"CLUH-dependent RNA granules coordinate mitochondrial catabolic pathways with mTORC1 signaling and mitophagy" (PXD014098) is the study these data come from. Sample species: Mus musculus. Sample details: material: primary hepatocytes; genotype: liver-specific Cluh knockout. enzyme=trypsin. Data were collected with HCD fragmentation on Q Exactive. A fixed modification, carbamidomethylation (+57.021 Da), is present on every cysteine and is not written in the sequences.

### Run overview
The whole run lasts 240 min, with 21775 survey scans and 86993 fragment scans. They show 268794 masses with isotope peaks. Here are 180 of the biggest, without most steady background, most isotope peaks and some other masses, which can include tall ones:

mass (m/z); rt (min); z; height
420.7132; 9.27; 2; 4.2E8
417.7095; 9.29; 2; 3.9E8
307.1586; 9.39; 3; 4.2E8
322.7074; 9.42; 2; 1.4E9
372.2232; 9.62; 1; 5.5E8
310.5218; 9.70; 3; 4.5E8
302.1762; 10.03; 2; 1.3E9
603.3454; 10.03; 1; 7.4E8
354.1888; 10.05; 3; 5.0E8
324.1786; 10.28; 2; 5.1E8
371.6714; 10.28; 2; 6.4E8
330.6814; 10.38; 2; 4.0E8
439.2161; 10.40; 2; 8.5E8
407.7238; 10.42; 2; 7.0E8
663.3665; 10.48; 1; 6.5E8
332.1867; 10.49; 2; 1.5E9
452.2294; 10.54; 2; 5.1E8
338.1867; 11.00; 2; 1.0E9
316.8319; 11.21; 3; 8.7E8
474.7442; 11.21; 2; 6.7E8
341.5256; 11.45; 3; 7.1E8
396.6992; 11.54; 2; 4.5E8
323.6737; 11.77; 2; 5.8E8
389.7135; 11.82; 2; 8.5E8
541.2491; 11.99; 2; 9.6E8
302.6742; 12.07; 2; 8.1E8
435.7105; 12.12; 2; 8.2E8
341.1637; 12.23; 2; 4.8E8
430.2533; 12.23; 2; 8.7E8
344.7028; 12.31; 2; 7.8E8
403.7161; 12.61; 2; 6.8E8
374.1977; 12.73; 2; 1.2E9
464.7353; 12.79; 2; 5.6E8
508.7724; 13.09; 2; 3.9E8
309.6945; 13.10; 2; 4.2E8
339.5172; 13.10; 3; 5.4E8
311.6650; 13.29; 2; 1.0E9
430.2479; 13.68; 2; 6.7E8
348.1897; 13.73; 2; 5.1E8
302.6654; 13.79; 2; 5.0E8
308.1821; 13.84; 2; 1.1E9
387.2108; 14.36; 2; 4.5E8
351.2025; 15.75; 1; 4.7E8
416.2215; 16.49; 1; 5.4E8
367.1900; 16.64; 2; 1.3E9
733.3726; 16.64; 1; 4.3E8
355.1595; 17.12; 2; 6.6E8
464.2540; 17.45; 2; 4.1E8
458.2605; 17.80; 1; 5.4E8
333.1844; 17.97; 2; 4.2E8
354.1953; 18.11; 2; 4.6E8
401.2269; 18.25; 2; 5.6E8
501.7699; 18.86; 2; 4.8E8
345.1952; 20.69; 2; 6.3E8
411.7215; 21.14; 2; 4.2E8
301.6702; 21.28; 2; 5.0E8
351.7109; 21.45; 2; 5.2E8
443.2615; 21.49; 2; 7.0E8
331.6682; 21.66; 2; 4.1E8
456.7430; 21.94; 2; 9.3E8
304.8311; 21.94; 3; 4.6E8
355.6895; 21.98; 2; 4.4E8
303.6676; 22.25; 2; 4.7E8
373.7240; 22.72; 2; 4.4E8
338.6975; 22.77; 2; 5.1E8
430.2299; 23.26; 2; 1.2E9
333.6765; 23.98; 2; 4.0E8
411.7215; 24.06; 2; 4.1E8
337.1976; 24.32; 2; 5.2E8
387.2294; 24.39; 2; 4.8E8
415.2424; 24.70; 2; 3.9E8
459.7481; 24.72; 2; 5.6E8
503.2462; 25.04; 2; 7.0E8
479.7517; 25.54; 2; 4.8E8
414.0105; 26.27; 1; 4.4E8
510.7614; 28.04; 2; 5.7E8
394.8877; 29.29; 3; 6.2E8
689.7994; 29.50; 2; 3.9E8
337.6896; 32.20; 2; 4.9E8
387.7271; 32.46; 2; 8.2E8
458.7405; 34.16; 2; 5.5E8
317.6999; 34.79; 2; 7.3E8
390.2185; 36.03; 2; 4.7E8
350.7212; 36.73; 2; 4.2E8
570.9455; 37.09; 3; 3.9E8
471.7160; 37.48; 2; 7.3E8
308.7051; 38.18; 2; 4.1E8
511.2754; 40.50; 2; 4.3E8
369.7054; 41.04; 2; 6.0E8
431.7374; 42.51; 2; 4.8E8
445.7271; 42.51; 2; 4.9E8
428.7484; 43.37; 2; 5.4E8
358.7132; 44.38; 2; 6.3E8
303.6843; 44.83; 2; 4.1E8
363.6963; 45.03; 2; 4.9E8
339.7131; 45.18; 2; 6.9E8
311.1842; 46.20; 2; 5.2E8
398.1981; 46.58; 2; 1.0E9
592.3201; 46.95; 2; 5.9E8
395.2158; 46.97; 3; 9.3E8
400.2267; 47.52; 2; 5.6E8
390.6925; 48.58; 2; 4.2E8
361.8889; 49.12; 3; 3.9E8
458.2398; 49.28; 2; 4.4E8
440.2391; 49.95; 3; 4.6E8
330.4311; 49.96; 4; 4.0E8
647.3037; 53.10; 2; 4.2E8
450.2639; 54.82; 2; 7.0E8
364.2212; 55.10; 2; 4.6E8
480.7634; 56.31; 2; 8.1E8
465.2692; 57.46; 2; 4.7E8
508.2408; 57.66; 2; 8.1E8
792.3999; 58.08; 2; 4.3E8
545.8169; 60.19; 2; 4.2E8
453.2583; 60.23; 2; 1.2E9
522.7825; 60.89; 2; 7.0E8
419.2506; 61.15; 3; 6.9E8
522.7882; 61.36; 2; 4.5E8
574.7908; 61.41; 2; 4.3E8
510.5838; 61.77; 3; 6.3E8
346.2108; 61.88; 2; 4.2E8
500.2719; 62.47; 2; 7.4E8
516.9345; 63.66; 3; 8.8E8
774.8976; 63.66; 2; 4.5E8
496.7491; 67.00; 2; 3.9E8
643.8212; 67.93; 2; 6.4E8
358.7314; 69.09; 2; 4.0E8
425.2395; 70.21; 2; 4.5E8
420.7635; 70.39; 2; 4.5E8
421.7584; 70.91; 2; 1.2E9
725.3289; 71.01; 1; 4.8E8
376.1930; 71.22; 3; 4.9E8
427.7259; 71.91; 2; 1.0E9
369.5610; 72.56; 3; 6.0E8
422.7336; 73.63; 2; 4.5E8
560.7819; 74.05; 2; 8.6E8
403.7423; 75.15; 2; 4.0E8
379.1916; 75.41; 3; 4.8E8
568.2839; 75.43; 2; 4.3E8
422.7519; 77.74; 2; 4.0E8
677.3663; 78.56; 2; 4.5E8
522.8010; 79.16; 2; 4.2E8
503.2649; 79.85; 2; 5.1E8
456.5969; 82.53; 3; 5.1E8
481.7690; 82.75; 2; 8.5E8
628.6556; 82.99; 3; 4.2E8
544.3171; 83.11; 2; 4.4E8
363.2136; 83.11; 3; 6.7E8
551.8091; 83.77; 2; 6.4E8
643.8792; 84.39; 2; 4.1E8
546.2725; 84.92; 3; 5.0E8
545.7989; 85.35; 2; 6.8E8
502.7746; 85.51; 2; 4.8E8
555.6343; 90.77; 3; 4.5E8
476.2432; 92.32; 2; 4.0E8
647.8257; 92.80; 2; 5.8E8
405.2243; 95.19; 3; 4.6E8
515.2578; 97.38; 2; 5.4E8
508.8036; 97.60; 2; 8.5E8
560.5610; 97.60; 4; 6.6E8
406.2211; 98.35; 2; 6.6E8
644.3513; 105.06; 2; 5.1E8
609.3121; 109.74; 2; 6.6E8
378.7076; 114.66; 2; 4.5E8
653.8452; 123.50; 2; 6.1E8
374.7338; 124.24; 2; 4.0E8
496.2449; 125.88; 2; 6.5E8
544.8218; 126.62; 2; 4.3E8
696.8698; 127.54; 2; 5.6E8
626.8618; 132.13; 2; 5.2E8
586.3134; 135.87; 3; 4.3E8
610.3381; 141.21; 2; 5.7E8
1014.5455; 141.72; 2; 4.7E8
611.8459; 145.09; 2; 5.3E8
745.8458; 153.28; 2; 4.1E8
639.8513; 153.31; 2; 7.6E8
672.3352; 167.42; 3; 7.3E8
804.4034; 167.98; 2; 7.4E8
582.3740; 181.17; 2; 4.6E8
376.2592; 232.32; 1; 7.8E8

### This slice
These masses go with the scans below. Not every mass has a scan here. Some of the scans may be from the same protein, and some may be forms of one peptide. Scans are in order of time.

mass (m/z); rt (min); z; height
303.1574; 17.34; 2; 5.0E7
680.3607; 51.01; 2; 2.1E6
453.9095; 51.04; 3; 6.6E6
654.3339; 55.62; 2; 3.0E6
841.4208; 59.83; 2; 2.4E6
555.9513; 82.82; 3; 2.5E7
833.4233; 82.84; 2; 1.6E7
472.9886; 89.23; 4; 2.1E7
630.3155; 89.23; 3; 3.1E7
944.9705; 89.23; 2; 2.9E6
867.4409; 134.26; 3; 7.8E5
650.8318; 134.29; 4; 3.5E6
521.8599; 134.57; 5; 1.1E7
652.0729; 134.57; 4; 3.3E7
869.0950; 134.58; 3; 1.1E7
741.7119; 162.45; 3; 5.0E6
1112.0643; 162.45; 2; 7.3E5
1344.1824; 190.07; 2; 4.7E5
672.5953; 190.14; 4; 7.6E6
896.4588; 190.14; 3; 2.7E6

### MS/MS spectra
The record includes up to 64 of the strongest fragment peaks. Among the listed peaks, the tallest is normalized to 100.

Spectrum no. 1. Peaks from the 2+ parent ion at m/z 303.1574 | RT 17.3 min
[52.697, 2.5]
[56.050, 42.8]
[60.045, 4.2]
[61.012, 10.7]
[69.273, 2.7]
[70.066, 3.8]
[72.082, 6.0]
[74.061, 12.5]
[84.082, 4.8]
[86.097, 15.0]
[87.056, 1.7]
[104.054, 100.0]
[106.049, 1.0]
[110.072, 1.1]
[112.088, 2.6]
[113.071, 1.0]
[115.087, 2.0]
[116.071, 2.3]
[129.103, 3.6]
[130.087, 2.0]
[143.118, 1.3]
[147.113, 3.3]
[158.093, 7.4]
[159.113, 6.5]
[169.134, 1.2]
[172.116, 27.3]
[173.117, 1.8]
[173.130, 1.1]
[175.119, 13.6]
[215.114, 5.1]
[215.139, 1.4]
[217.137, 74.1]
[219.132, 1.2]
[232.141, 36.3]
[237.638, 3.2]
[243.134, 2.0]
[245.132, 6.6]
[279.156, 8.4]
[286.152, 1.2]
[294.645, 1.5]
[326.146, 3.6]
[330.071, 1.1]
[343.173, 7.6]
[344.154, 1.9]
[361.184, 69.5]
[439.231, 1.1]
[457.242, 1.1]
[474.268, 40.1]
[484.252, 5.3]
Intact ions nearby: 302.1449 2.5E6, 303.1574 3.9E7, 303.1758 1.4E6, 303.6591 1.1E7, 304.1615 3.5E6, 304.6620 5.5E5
Candidate: unknown

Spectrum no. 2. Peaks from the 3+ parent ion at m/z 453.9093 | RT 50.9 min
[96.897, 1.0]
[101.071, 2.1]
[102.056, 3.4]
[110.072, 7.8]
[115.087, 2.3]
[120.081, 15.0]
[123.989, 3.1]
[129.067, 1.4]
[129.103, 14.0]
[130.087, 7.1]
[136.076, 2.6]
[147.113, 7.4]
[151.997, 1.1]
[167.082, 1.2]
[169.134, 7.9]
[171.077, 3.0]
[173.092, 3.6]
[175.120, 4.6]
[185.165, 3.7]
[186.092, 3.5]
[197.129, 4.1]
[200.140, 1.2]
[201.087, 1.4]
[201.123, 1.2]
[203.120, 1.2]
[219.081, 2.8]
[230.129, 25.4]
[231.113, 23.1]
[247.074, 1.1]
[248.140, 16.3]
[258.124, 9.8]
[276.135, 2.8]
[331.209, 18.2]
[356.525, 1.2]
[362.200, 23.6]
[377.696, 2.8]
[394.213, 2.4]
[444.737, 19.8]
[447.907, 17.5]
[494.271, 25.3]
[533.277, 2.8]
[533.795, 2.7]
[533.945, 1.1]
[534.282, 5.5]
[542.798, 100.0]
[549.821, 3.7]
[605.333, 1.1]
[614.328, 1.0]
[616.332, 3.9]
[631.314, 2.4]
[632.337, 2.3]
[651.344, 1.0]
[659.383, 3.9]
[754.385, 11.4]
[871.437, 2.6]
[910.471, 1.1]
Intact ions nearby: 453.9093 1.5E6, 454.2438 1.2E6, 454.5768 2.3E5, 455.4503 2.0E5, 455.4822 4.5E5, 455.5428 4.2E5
Candidate: QFPVTRGQDVGR [99%]
Peak assignments: 101.071 a1, 120.081 immonium F, 169.134 int PV-CO, 175.120 y1, 197.129 int PV, 201.123 int VT, 248.140 a2, 258.124 b2-H2O, 276.135 b2, 331.209 y3, 362.200 y10 3+, 394.213 y7 2+, 444.737 y8 2+, 447.907 precursor-H2O 3+, 494.271 y9 2+, 533.795 y10-H2O 2+, 534.282 y10-NH3 2+, 542.798 y10 2+, 616.332 y11 2+, 631.314 y6, 871.437 y8-NH3

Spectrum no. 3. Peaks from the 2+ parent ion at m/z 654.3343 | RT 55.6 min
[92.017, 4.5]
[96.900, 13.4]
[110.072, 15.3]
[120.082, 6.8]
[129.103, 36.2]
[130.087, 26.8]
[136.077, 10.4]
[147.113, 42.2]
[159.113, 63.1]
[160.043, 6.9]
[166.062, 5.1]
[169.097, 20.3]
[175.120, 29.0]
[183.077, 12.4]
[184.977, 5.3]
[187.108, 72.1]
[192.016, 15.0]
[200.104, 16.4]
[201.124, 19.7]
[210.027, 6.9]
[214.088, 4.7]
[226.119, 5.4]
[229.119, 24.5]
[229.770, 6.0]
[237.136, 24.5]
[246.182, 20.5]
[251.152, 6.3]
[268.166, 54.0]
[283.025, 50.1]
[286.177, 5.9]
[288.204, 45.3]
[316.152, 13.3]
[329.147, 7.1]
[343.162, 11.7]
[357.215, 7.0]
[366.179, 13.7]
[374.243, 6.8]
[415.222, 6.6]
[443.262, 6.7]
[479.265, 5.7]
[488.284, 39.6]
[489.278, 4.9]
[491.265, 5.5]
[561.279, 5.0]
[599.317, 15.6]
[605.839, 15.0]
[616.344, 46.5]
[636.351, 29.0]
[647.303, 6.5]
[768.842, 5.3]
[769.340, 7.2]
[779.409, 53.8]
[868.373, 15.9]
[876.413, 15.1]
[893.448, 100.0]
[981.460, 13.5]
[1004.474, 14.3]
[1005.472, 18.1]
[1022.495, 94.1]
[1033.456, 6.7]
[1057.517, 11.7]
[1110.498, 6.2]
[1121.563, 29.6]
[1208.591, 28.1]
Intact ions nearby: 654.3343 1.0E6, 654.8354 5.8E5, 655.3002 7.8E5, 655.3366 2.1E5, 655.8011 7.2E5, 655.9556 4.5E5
Candidate: VSVQ(deam)NYQNQVK [99%]
Peak assignments: 129.103 y1-H2O, 130.087 y1-NH3, 136.077 immonium Y, 147.113 y1, 159.113 a2, 169.097 b2-H2O, 187.108 b2, 201.124 int VQ(deam)-CO, 229.119 int VQ(deam), 246.182 y2, 268.166 b3-H2O, 286.177 b3, 316.152 int SVQ(deam), 343.162 int VQ(deam)N, 357.215 y3-NH3, 374.243 y3, 415.222 b4, 488.284 y4, 561.279 y9 2+, 599.317 y5-NH3, 616.344 y5, 779.409 y6, 876.413 y7-NH3, 893.448 y7, 1005.472 y8-NH3, 1022.495 y8, 1121.563 y9, 1208.591 y10

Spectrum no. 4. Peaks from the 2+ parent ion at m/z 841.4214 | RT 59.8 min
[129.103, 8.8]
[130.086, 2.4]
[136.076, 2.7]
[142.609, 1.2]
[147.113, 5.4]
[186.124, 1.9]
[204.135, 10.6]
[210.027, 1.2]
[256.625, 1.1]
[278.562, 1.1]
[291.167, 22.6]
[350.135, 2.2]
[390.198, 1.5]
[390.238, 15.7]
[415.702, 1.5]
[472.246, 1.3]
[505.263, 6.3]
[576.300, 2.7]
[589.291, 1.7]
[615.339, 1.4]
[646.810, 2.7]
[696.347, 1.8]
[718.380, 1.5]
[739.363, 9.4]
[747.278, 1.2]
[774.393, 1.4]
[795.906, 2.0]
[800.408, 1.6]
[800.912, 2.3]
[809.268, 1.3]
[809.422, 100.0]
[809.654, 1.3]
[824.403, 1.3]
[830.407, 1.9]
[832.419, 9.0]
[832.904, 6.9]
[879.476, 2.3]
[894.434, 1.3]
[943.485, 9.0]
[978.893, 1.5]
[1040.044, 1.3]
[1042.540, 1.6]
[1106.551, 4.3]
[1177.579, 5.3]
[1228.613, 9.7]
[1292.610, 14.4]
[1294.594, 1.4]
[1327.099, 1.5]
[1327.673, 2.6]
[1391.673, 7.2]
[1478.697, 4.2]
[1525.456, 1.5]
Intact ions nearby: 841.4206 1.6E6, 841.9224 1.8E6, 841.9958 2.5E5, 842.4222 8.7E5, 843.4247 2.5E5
Candidate: NRVQNM(ox)ALYADVSGK [98%]
Peak assignments: 129.103 y1-H2O, 130.086 y1-NH3, 136.076 immonium Y, 147.113 y1, 186.124 y2-H2O, 204.135 y2, 291.167 y3, 350.135 int YAD, 390.238 y4, 415.702 b7 2+, 472.246 b8 2+, 505.263 y5, 576.300 y6, 589.291 b10 2+, 646.810 b11 2+, 696.347 b12 2+, 739.363 y7, 809.422 precursor-CH4SO 2+, 830.407 b7, 832.419 precursor-H2O 2+, 832.904 precursor-NH3 2+, 943.485 b8, 1042.540 b9-CH4SO, 1106.551 b9, 1177.579 b10, 1228.613 b11-CH4SO, 1292.610 b11, 1294.594 y12-H2O, 1327.673 b12-CH4SO, 1391.673 b12, 1478.697 b13

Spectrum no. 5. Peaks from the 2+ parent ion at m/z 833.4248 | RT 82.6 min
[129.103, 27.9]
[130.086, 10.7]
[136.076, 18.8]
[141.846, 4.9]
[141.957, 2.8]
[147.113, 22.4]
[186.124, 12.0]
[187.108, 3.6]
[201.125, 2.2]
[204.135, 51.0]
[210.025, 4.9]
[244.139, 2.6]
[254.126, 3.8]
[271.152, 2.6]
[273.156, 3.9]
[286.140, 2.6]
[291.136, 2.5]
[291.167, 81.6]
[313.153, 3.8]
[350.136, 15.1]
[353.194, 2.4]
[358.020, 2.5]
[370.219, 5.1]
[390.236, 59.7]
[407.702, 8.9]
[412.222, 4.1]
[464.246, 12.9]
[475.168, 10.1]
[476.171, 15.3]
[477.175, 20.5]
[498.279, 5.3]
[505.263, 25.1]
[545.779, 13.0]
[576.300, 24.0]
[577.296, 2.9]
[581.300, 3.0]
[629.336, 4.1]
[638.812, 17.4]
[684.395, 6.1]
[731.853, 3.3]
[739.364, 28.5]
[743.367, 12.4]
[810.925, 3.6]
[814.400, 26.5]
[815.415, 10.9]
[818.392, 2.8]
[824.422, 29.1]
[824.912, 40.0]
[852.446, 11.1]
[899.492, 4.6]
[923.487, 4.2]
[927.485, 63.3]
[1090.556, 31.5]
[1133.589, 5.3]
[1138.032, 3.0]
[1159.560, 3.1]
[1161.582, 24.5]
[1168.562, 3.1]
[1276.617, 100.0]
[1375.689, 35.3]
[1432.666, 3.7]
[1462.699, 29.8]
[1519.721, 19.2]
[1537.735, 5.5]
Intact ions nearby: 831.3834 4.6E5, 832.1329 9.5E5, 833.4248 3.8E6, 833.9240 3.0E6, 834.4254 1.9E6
Relative to scan 4, the neutral mass is about 15.99 Da lighter. Shared peaks include that scan's y1, y2, y3, y4, y5, y6 and y7. Moved by the same mass, divided by the ion's charge: that scan's b7 to 814.400, b7 2+ to 407.702, b8 to 927.485, b8 2+ to 464.246, b9 to 1090.556.
Candidate: NRVQNMALYADVSGK [98%]
Peak assignments: 129.103 y1-H2O, 130.086 y1-NH3, 136.076 immonium Y, 147.113 y1, 186.124 y2-H2O, 187.108 y2-NH3, 204.135 y2, 254.126 b2-NH3, 271.152 b2, 273.156 y3-H2O, 286.140 int ADV, 291.167 y3, 350.136 int YAD, 353.194 b3-NH3, 370.219 b3, 390.236 y4, 407.702 b7 2+, 464.246 b8 2+, 498.279 b4, 505.263 y5, 545.779 b9 2+, 576.300 y6, 581.300 b10 2+, 638.812 b11 2+, 731.853 b13 2+, 739.364 y7, 743.367 b6, 814.400 b7, 824.422 precursor-H2O 2+, 824.912 precursor-NH3 2+, 852.446 y8, 899.492 a8, 923.487 y9, 927.485 b8, 1090.556 b9, 1133.589 a10, 1161.582 b10, 1168.562 y11, 1276.617 b11, 1375.689 b12, 1462.699 b13, 1519.721 b14

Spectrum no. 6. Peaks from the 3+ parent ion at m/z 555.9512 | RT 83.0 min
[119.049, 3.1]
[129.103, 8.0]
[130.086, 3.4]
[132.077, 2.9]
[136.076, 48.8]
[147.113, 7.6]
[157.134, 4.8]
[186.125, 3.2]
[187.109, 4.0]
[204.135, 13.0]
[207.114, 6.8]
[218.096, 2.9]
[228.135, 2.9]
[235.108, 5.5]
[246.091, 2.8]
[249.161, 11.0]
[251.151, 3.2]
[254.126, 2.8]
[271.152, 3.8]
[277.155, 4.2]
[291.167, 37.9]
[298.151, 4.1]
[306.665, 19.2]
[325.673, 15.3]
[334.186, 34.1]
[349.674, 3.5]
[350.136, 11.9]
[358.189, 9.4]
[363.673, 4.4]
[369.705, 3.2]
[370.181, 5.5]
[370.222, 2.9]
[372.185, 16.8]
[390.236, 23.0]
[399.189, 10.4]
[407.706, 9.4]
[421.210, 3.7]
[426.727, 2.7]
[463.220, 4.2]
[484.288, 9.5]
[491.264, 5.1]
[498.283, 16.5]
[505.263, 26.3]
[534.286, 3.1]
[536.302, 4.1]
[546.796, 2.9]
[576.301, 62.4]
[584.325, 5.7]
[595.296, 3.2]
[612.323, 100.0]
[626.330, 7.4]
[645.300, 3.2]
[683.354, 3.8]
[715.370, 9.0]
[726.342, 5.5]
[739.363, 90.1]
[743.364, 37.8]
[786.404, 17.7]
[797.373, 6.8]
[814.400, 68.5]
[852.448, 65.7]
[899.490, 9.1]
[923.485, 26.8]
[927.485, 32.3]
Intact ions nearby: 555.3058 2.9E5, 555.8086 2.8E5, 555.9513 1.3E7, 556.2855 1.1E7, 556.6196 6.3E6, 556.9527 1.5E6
Same neutral mass as scan 5, at another charge and at about the same time. Recurring here: that scan's y2, y3, y4, y5, y6, y7, y8 and y9.
Candidate: NRVQNMALYADVSGK [99%]
Peak assignments: 129.103 y1-H2O, 130.086 y1-NH3, 136.076 immonium Y, 147.113 y1, 186.125 y2-H2O, 187.109 y2-NH3, 204.135 y2, 207.114 int YA-CO, 218.096 int NM-CO, 228.135 int VQ, 235.108 int YA, 246.091 int NM, 249.161 int LY-CO, 254.126 b2-NH3, 271.152 b2, 277.155 int LY, 291.167 y3, 298.151 b5-NH3 2+, 306.665 b5 2+, 350.136 int YAD, 363.673 b6-NH3 2+, 370.222 b3, 372.185 b6 2+, 390.236 y4, 399.189 b7-NH3 2+, 407.706 b7 2+, 426.727 y8 2+, 463.220 int LYAD, 498.283 b4, 505.263 y5, 576.301 y6, 584.325 a5, 595.296 b5-NH3, 612.323 b5, 715.370 a6, 726.342 b6-NH3, 739.363 y7, 743.364 b6, 786.404 a7, 797.373 b7-NH3, 814.400 b7, 852.448 y8, 899.490 a8, 923.485 y9, 927.485 b8

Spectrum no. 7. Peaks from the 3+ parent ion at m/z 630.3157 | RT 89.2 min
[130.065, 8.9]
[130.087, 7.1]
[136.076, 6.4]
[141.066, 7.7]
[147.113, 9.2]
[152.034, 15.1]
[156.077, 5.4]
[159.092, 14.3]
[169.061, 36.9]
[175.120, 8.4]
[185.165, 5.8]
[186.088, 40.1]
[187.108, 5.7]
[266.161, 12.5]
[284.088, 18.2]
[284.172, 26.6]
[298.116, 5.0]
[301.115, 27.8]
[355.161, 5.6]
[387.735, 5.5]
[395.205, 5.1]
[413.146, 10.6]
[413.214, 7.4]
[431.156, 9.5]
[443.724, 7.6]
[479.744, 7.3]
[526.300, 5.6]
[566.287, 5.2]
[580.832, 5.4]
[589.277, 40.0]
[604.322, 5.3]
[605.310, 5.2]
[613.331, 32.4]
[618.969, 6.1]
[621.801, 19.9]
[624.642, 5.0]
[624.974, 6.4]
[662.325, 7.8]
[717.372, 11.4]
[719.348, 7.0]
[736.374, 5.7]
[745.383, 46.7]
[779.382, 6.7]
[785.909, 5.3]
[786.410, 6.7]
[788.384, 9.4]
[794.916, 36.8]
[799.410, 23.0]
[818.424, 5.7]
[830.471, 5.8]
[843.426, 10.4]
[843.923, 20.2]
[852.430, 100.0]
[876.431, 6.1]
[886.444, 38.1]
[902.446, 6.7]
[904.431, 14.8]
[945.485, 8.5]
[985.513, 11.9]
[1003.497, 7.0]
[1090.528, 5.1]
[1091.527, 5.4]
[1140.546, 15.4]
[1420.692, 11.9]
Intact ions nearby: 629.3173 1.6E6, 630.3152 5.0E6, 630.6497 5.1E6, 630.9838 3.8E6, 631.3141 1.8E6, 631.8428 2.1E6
Candidate: GQDVGRYQVSWSLEHK [99%]
Peak assignments: 130.087 y1-NH3, 136.076 immonium Y, 147.113 y1, 159.092 immonium W, 169.061 b2-NH3, 186.088 b2, 187.108 int VS, 266.161 y2-H2O, 284.088 b3-NH3, 284.172 y2, 301.115 b3, 395.205 y3-H2O, 413.214 y3, 443.724 y7 2+, 526.300 y4, 613.331 y5, 624.642 precursor-NH3 3+, 624.974 precursor-NH3 3+ isotope, 736.374 y12-H2O 2+, 745.383 y12 2+, 785.909 y13-H2O 2+, 786.410 y13-NH3 2+, 794.916 y13 2+, 799.410 y6, 843.426 y14-H2O 2+, 843.923 y14-NH3 2+, 852.430 y14 2+, 876.431 a8, 886.444 y7, 904.431 b8, 985.513 y8, 1003.497 b9, 1090.528 b10, 1091.527 b10 isotope

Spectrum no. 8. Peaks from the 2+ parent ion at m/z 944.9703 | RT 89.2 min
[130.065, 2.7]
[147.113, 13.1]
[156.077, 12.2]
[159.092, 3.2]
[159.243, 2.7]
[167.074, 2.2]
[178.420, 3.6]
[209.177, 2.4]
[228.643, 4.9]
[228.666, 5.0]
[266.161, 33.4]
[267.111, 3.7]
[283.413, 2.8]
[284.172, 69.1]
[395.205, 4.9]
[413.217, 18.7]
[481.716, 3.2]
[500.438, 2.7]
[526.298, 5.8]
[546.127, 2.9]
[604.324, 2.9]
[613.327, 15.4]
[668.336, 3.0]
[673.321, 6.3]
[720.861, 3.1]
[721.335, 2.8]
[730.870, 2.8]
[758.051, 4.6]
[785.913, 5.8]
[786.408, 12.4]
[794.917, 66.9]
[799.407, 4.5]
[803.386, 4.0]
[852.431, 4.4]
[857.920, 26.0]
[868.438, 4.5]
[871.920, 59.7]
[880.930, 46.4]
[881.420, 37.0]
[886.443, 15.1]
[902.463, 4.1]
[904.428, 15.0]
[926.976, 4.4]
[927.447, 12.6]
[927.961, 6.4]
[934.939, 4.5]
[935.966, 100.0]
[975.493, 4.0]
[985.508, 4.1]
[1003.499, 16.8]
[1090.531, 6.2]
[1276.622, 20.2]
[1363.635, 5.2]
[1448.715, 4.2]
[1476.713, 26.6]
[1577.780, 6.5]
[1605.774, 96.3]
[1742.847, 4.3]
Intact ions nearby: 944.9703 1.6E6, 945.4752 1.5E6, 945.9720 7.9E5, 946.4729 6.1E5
Same neutral mass as scan 7, in a different charge state and at about the same time. The peaks in common include that scan's y3, y4, y5, y6, y7, y8, y13 2+ and y14 2+.
Candidate: GQDVGRYQVSWSLEHK [99%]
Peak assignments: 147.113 y1, 159.092 immonium W, 266.161 y2-H2O, 267.111 int EH, 284.172 y2, 395.205 y3-H2O, 413.217 y3, 526.298 y4, 613.327 y5, 673.321 b12-H2O 2+, 785.913 y13-H2O 2+, 786.408 y13-NH3 2+, 794.917 y13 2+, 799.407 y6, 803.386 b14 2+, 852.431 y14 2+, 868.438 y7-H2O, 871.920 b15 2+, 886.443 y7, 904.428 b8, 935.966 precursor-H2O 2+, 985.508 y8, 1003.499 b9, 1090.531 b10, 1276.622 b11, 1363.635 b12, 1476.713 b13, 1577.780 a14, 1605.774 b14, 1742.847 b15

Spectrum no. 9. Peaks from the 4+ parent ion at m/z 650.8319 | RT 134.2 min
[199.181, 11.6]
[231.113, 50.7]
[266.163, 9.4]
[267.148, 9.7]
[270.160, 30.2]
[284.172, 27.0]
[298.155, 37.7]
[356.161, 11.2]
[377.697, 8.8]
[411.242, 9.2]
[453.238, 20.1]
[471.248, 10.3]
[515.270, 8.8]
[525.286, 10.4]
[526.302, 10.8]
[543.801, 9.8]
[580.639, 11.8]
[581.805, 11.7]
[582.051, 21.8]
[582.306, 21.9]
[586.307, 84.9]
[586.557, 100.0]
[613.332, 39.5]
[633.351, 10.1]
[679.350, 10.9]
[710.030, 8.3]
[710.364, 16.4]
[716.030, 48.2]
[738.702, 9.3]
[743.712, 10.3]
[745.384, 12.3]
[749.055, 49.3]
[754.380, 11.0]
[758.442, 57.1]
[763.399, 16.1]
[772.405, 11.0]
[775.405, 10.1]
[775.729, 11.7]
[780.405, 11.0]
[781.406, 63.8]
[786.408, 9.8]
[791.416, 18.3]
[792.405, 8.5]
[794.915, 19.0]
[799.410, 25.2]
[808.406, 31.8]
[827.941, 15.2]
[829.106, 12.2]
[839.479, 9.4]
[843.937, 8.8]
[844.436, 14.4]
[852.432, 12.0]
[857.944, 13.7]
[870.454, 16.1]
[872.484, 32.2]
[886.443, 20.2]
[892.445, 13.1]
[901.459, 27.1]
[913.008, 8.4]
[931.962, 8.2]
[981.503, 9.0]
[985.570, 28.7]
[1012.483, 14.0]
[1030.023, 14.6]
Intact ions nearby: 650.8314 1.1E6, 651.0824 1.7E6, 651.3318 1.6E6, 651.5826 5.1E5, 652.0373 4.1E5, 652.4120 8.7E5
Relative to scan 8, this peptide measures about 711.37 Da heavier. Shared peaks include scan 8's y2, y4, y5, y6, y7, y13 2+ and y14 2+.
Candidate: (pyro)-QFPVTRGQDVGRYQVSWSLEHK [99%]
Peak assignments: 231.113 a2, 266.163 y2-H2O, 267.148 y2-NH3, 284.172 y2, 356.161 b3, 526.302 y4, 586.307 y20 4+, 586.557 y20 4+ isotope, 613.332 y5, 716.030 y18 3+, 745.384 y12 2+, 749.055 y19 3+, 781.406 y20 3+, 786.408 y13-NH3 2+, 794.915 y13 2+, 799.410 y6, 808.406 b14 2+, 852.432 y14 2+, 857.944 b15 2+, 886.443 y7, 892.445 b16-H2O 2+, 901.459 b16 2+, 1012.483 b9

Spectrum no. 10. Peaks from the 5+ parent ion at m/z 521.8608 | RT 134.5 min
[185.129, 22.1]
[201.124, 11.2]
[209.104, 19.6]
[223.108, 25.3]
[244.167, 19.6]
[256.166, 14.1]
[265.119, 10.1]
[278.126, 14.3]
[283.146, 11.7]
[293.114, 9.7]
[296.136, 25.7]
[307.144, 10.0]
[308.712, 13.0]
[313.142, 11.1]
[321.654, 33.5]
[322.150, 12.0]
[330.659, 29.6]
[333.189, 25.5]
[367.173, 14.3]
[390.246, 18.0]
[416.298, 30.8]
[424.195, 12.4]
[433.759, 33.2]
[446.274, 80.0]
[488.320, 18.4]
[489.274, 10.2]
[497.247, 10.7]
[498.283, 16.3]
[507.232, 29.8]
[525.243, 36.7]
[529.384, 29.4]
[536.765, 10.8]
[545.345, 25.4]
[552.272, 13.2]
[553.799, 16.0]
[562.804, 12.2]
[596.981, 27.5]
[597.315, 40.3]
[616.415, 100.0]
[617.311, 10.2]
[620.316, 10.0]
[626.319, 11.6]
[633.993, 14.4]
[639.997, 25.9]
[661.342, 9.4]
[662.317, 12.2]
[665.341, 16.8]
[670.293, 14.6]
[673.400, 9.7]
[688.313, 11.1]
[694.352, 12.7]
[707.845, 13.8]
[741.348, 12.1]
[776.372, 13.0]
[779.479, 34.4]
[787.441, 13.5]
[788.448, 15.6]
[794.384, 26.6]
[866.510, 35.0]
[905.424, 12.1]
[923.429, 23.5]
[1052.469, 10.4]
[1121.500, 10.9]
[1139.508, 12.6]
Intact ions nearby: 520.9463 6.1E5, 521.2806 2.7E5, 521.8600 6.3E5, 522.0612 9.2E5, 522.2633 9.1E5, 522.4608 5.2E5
Candidate: SAHAGTYEVRFFDEESYSLLRK [99%]
Peak assignments: 201.124 int SL, 209.104 int AH, 265.119 int TY, 278.126 b3-H2O, 293.114 int YE, 296.136 b3, 308.712 y5 2+, 367.173 b4, 390.246 y6 2+, 416.298 y3, 424.195 b5, 433.759 y7 2+, 489.274 y8-H2O 2+, 497.247 a6, 498.283 y8 2+, 507.232 b6-H2O, 525.243 b6, 529.384 y4, 536.765 b10 2+, 553.799 y9-H2O 2+, 562.804 y9 2+, 596.981 y14 3+, 597.315 y14 3+ isotope, 616.415 y5, 620.316 y10 2+, 639.997 y15 3+, 670.293 b7-H2O, 688.313 b7, 694.352 y16 3+, 741.348 b13 2+, 779.479 y6, 866.510 y7
Likely interfering peptide: LAAVDATMNQVLASR (3+, m/z 520.61): 185.129 b2, 256.166 b3, 333.189 y3, 446.274 y4, 545.345 y5, 673.400 y6, 787.441 y7

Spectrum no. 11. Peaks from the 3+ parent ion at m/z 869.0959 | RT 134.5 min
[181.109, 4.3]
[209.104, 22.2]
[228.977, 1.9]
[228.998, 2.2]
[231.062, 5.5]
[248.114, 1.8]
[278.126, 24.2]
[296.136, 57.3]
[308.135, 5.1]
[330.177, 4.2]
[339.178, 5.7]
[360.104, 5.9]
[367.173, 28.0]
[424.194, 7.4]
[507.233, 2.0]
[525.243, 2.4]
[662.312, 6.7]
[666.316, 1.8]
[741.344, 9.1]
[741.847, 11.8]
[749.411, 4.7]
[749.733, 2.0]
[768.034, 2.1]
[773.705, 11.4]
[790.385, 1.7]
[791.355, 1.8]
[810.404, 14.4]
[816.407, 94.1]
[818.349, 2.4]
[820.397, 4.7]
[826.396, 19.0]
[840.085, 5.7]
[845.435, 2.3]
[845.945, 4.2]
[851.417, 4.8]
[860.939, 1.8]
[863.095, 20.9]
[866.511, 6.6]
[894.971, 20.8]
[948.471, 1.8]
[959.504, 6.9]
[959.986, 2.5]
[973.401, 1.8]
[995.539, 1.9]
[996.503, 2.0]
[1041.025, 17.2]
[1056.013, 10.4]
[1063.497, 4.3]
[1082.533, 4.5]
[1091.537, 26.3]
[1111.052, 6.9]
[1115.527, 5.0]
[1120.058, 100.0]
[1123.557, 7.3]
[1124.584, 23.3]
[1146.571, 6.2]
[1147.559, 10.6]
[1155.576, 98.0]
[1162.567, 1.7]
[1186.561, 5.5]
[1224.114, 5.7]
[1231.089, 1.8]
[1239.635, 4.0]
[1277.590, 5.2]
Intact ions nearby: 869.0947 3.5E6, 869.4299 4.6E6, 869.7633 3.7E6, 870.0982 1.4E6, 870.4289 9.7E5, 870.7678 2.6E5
Same neutral mass as scan 10, at another charge and at about the same time. The peaks in common include scan 10's b3, b4, b5, b6, b13 2+ and y7.
Candidate: SAHAGTYEVRFFDEESYSLLRK [99%]
Peak assignments: 181.109 int AH-CO, 209.104 int AH, 278.126 b3-H2O, 296.136 b3, 339.178 a4, 367.173 b4, 424.194 b5, 507.233 b6-H2O, 525.243 b6, 741.344 b13 2+, 741.847 b13 2+ isotope, 816.407 y20 3+, 840.085 y21 3+, 845.435 y13 2+, 863.095 precursor-H2O 3+, 866.511 y7, 894.971 y14 2+, 1041.025 y16 2+, 1082.533 y17-H2O 2+, 1091.537 y17 2+, 1111.052 y18-H2O 2+, 1120.058 y18 2+, 1146.571 y19-H2O 2+, 1155.576 y19 2+, 1224.114 y20 2+, 1239.635 y10

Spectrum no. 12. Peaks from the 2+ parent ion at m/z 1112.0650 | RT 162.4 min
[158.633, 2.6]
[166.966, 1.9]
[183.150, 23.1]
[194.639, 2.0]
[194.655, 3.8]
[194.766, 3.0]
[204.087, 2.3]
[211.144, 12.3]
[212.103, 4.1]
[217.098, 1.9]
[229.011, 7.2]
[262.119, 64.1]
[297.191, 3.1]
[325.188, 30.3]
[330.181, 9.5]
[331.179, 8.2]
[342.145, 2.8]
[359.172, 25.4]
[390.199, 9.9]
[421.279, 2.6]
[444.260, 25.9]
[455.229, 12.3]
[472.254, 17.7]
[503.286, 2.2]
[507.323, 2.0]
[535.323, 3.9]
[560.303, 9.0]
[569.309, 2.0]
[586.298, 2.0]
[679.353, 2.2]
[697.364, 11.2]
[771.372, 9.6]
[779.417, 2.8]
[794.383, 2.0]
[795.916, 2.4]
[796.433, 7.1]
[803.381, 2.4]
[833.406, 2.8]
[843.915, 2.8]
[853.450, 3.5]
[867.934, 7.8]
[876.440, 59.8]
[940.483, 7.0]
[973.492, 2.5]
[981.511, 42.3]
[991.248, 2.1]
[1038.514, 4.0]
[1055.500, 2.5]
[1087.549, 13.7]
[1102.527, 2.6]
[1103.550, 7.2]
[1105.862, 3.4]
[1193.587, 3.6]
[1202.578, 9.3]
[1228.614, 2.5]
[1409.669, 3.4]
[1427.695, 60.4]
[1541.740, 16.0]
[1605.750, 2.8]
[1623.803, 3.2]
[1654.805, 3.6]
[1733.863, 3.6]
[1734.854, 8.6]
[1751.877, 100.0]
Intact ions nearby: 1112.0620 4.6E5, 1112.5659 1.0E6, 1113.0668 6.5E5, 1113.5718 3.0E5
Candidate: FNPLPLNPQDFSGVHGINEK [99%]
Peak assignments: 183.150 int PL-CO, 211.144 int PL, 212.103 int NP, 262.119 b2, 325.188 int NPL, 331.179 a3, 342.145 b3-NH3, 359.172 b3, 390.199 y3, 421.279 int PLPL, 444.260 a4, 455.229 b4-NH3, 472.254 b4, 503.286 y4, 535.323 int PLPLN, 560.303 y5, 569.309 b5, 679.353 y6-H2O, 697.364 y6, 771.372 y14 2+, 779.417 b7-NH3, 796.433 b7, 853.450 y8, 867.934 y16-NH3 2+, 876.440 y16 2+, 940.483 y9, 981.511 y18 2+, 1087.549 y10, 1103.550 precursor-NH3 2+, 1202.578 y11, 1409.669 b13-H2O, 1427.695 b13, 1541.740 y14, 1654.805 y15, 1733.863 y16-H2O, 1734.854 y16-NH3, 1751.877 y16

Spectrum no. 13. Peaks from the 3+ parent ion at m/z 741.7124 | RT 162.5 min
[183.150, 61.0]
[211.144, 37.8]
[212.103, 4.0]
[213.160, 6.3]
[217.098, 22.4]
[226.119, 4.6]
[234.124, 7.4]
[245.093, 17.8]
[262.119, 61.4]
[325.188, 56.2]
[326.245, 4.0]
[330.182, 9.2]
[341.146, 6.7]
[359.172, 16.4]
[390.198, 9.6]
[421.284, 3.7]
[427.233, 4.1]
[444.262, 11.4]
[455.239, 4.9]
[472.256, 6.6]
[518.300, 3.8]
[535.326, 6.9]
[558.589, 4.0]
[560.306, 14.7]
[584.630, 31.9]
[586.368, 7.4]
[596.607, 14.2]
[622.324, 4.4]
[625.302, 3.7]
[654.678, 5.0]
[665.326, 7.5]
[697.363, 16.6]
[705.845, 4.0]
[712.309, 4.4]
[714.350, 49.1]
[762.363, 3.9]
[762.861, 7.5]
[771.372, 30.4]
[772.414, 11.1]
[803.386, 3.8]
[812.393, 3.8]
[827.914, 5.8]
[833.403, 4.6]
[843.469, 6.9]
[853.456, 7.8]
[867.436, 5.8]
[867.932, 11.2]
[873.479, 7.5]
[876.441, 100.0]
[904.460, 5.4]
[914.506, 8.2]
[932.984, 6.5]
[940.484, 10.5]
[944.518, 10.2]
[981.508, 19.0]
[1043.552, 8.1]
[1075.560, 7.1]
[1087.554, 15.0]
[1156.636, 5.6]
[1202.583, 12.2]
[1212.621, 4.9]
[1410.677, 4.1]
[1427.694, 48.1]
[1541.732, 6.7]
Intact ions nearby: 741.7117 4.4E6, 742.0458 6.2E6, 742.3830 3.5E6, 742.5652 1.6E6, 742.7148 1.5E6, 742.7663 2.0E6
The same neutral mass as scan 12, at another charge and at about the same time. Recurring here: scan 12's y8, y9, y10, y11, y14, y14 2+, y16 2+ and y18 2+.
Candidate: FNPLPLNPQDFSGVHGINEK [99%]
Peak assignments: 183.150 int PL-CO, 211.144 int PL, 212.103 int NP, 226.119 int PQ, 234.124 a2, 245.093 b2-NH3, 262.119 b2, 325.188 int NPL, 341.146 int PQD, 359.172 b3, 390.198 y3, 421.284 int PLPL, 427.233 y8 2+, 444.262 a4, 472.256 b4, 535.326 int PLPLN, 560.306 y5, 622.324 y17 3+, 654.678 y18 3+, 665.326 int PLNPQD, 697.363 y6, 714.350 y13 2+, 762.363 y14-H2O 2+, 762.861 y14-NH3 2+, 771.372 y14 2+, 827.914 y15 2+, 853.456 y8, 867.436 y16-H2O 2+, 867.932 y16-NH3 2+, 876.441 y16 2+, 932.984 y17 2+, 940.484 y9, 981.508 y18 2+, 1087.554 y10, 1202.583 y11, 1410.677 b13-NH3, 1427.694 b13, 1541.732 y14

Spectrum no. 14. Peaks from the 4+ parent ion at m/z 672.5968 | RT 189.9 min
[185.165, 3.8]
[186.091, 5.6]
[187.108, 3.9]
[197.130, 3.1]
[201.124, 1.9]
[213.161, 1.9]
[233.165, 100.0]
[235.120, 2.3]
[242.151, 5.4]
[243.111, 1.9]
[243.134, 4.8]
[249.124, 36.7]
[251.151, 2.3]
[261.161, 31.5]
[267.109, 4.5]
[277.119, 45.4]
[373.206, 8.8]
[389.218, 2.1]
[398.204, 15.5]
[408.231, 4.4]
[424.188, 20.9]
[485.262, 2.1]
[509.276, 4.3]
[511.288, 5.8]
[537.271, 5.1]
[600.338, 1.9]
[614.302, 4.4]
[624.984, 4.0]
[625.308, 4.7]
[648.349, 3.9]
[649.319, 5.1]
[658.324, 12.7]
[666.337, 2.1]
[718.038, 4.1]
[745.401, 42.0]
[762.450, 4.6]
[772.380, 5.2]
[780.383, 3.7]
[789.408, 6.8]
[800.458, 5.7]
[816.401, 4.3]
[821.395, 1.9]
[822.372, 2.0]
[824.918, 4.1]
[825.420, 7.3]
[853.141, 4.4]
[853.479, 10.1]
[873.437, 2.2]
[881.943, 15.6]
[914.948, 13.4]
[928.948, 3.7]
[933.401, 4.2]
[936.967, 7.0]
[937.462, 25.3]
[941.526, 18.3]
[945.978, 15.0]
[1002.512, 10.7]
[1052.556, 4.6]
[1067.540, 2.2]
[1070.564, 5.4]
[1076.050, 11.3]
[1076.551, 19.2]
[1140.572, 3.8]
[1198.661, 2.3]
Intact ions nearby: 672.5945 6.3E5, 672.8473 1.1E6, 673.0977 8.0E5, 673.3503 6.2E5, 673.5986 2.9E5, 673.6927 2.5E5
Candidate: FIFEFIQNADTYKEPVPHLHEL [99%]
Peak assignments: 197.130 int PV, 233.165 a2, 235.120 int PH, 242.151 int IQ, 243.111 int QN, 243.134 y2-H2O, 249.124 int FE-CO, 251.151 int HL, 261.161 b2, 267.109 int HE, 277.119 int FE, 373.206 y6 2+, 389.218 int FIQ, 398.204 y3, 408.231 b3, 424.188 int FEF, 485.262 int PHLH, 509.276 a4, 511.288 y4, 537.271 b4, 614.302 int PHLHE, 648.349 y5, 666.337 b5-H2O, 745.401 y6, 789.408 y13 2+, 816.401 y14-NH3 2+, 824.918 y14 2+, 825.420 y14 2+ isotope, 873.437 y15-NH3 2+, 881.943 y15 2+, 936.967 y16-H2O 2+, 937.462 y16-NH3 2+, 941.526 y8, 945.978 y16 2+, 1002.512 y17 2+, 1052.556 y9-H2O, 1067.540 y18-NH3 2+, 1070.564 y9, 1076.050 y18 2+, 1076.551 y18 2+ isotope, 1140.572 y19 2+, 1198.661 y10

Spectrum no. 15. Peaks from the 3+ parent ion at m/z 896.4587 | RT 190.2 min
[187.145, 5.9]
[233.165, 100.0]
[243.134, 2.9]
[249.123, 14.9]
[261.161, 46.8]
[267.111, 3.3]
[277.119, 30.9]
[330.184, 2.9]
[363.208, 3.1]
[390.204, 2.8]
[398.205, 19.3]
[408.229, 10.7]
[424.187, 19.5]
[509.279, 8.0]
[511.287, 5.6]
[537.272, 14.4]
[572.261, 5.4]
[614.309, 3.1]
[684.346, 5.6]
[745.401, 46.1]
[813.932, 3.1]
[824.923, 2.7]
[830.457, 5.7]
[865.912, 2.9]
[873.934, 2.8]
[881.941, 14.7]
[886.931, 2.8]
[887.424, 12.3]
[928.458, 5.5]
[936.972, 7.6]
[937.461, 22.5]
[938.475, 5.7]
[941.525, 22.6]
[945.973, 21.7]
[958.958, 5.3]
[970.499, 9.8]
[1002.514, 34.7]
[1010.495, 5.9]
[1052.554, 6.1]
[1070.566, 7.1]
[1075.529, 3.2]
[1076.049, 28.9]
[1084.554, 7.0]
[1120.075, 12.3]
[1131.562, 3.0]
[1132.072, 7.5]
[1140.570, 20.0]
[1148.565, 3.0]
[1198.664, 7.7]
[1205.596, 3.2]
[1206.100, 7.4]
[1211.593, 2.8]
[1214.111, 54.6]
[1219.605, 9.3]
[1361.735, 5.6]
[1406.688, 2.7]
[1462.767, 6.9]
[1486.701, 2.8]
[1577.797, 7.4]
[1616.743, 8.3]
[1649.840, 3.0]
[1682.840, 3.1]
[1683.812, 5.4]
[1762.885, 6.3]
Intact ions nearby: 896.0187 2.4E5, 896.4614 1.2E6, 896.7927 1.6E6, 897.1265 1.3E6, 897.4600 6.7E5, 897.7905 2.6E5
Same neutral mass as scan 14, in a different charge state and at about the same time. Shared peaks include that scan's y9, y10, y14 2+, y15 2+, y16 2+, y17 2+, y18 2+ and y19 2+.
Candidate: FIFEFIQNADTYKEPVPHLHEL [99%]
Peak assignments: 233.165 a2, 243.134 y2-H2O, 249.123 int FE-CO, 261.161 b2, 267.111 int HE, 277.119 int FE, 390.204 int IFE, 398.205 y3, 408.229 b3, 424.187 int FEF, 509.279 a4, 511.287 y4, 537.272 b4, 614.309 int PHLHE, 684.346 b5, 745.401 y6, 824.923 y14 2+, 873.934 b14 2+, 881.941 y15 2+, 936.972 y16-H2O 2+, 937.461 y16-NH3 2+, 941.525 y8, 945.973 y16 2+, 1002.514 y17 2+, 1052.554 y9-H2O, 1070.566 y9, 1076.049 y18 2+, 1131.562 y19-H2O 2+, 1132.072 y19-NH3 2+, 1140.570 y19 2+, 1198.664 y10, 1205.596 b20-NH3 2+, 1206.100 b20-NH3 2+ isotope, 1214.111 b20 2+, 1361.735 y11, 1462.767 y12, 1577.797 y13, 1762.885 y15

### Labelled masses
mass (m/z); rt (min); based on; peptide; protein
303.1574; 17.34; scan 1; no label; -
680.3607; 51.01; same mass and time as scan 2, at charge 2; QFPVTRGQDVGR; Ssr4
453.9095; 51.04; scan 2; QFPVTRGQDVGR; Ssr4
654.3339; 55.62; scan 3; VSVQ(deam)NYQNQVK; Pm20d1
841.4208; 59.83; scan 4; NRVQNM(ox)ALYADVSGK; Ssr4
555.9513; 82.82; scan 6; NRVQNMALYADVSGK; Ssr4
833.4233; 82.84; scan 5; NRVQNMALYADVSGK; Ssr4
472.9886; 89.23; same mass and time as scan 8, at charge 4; GQDVGRYQVSWSLEHK; Ssr4
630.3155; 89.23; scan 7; GQDVGRYQVSWSLEHK; Ssr4
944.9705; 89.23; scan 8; GQDVGRYQVSWSLEHK; Ssr4
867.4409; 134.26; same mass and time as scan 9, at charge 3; (pyro)-QFPVTRGQDVGRYQVSWSLEHK; Ssr4
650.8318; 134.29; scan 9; (pyro)-QFPVTRGQDVGRYQVSWSLEHK; Ssr4
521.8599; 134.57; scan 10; SAHAGTYEVRFFDEESYSLLRK; Ssr4
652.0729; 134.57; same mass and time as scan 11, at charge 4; SAHAGTYEVRFFDEESYSLLRK; Ssr4
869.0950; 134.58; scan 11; SAHAGTYEVRFFDEESYSLLRK; Ssr4
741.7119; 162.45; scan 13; FNPLPLNPQDFSGVHGINEK; Pm20d1
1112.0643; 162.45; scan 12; FNPLPLNPQDFSGVHGINEK; Pm20d1
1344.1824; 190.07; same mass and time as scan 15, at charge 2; FIFEFIQNADTYKEPVPHLHEL; Pm20d1
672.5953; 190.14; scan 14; FIFEFIQNADTYKEPVPHLHEL; Pm20d1
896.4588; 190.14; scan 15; FIFEFIQNADTYKEPVPHLHEL; Pm20d1

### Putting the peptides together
- Scans 2, 4, 5, 6, 7, 8, 9, 10 and 11: 5 peptides of Translocon-associated protein subunit delta (Ssr4, Q62186). These scans cover residues 58-116 of its 172 residues.
- Scans 3, 12, 13, 14 and 15: 3 peptides of N-fatty-acyl-amino acid synthase/hydrolase PM20D1 (Pm20d1, Q8C165). These scans cover residues 451-503 of its 503 residues.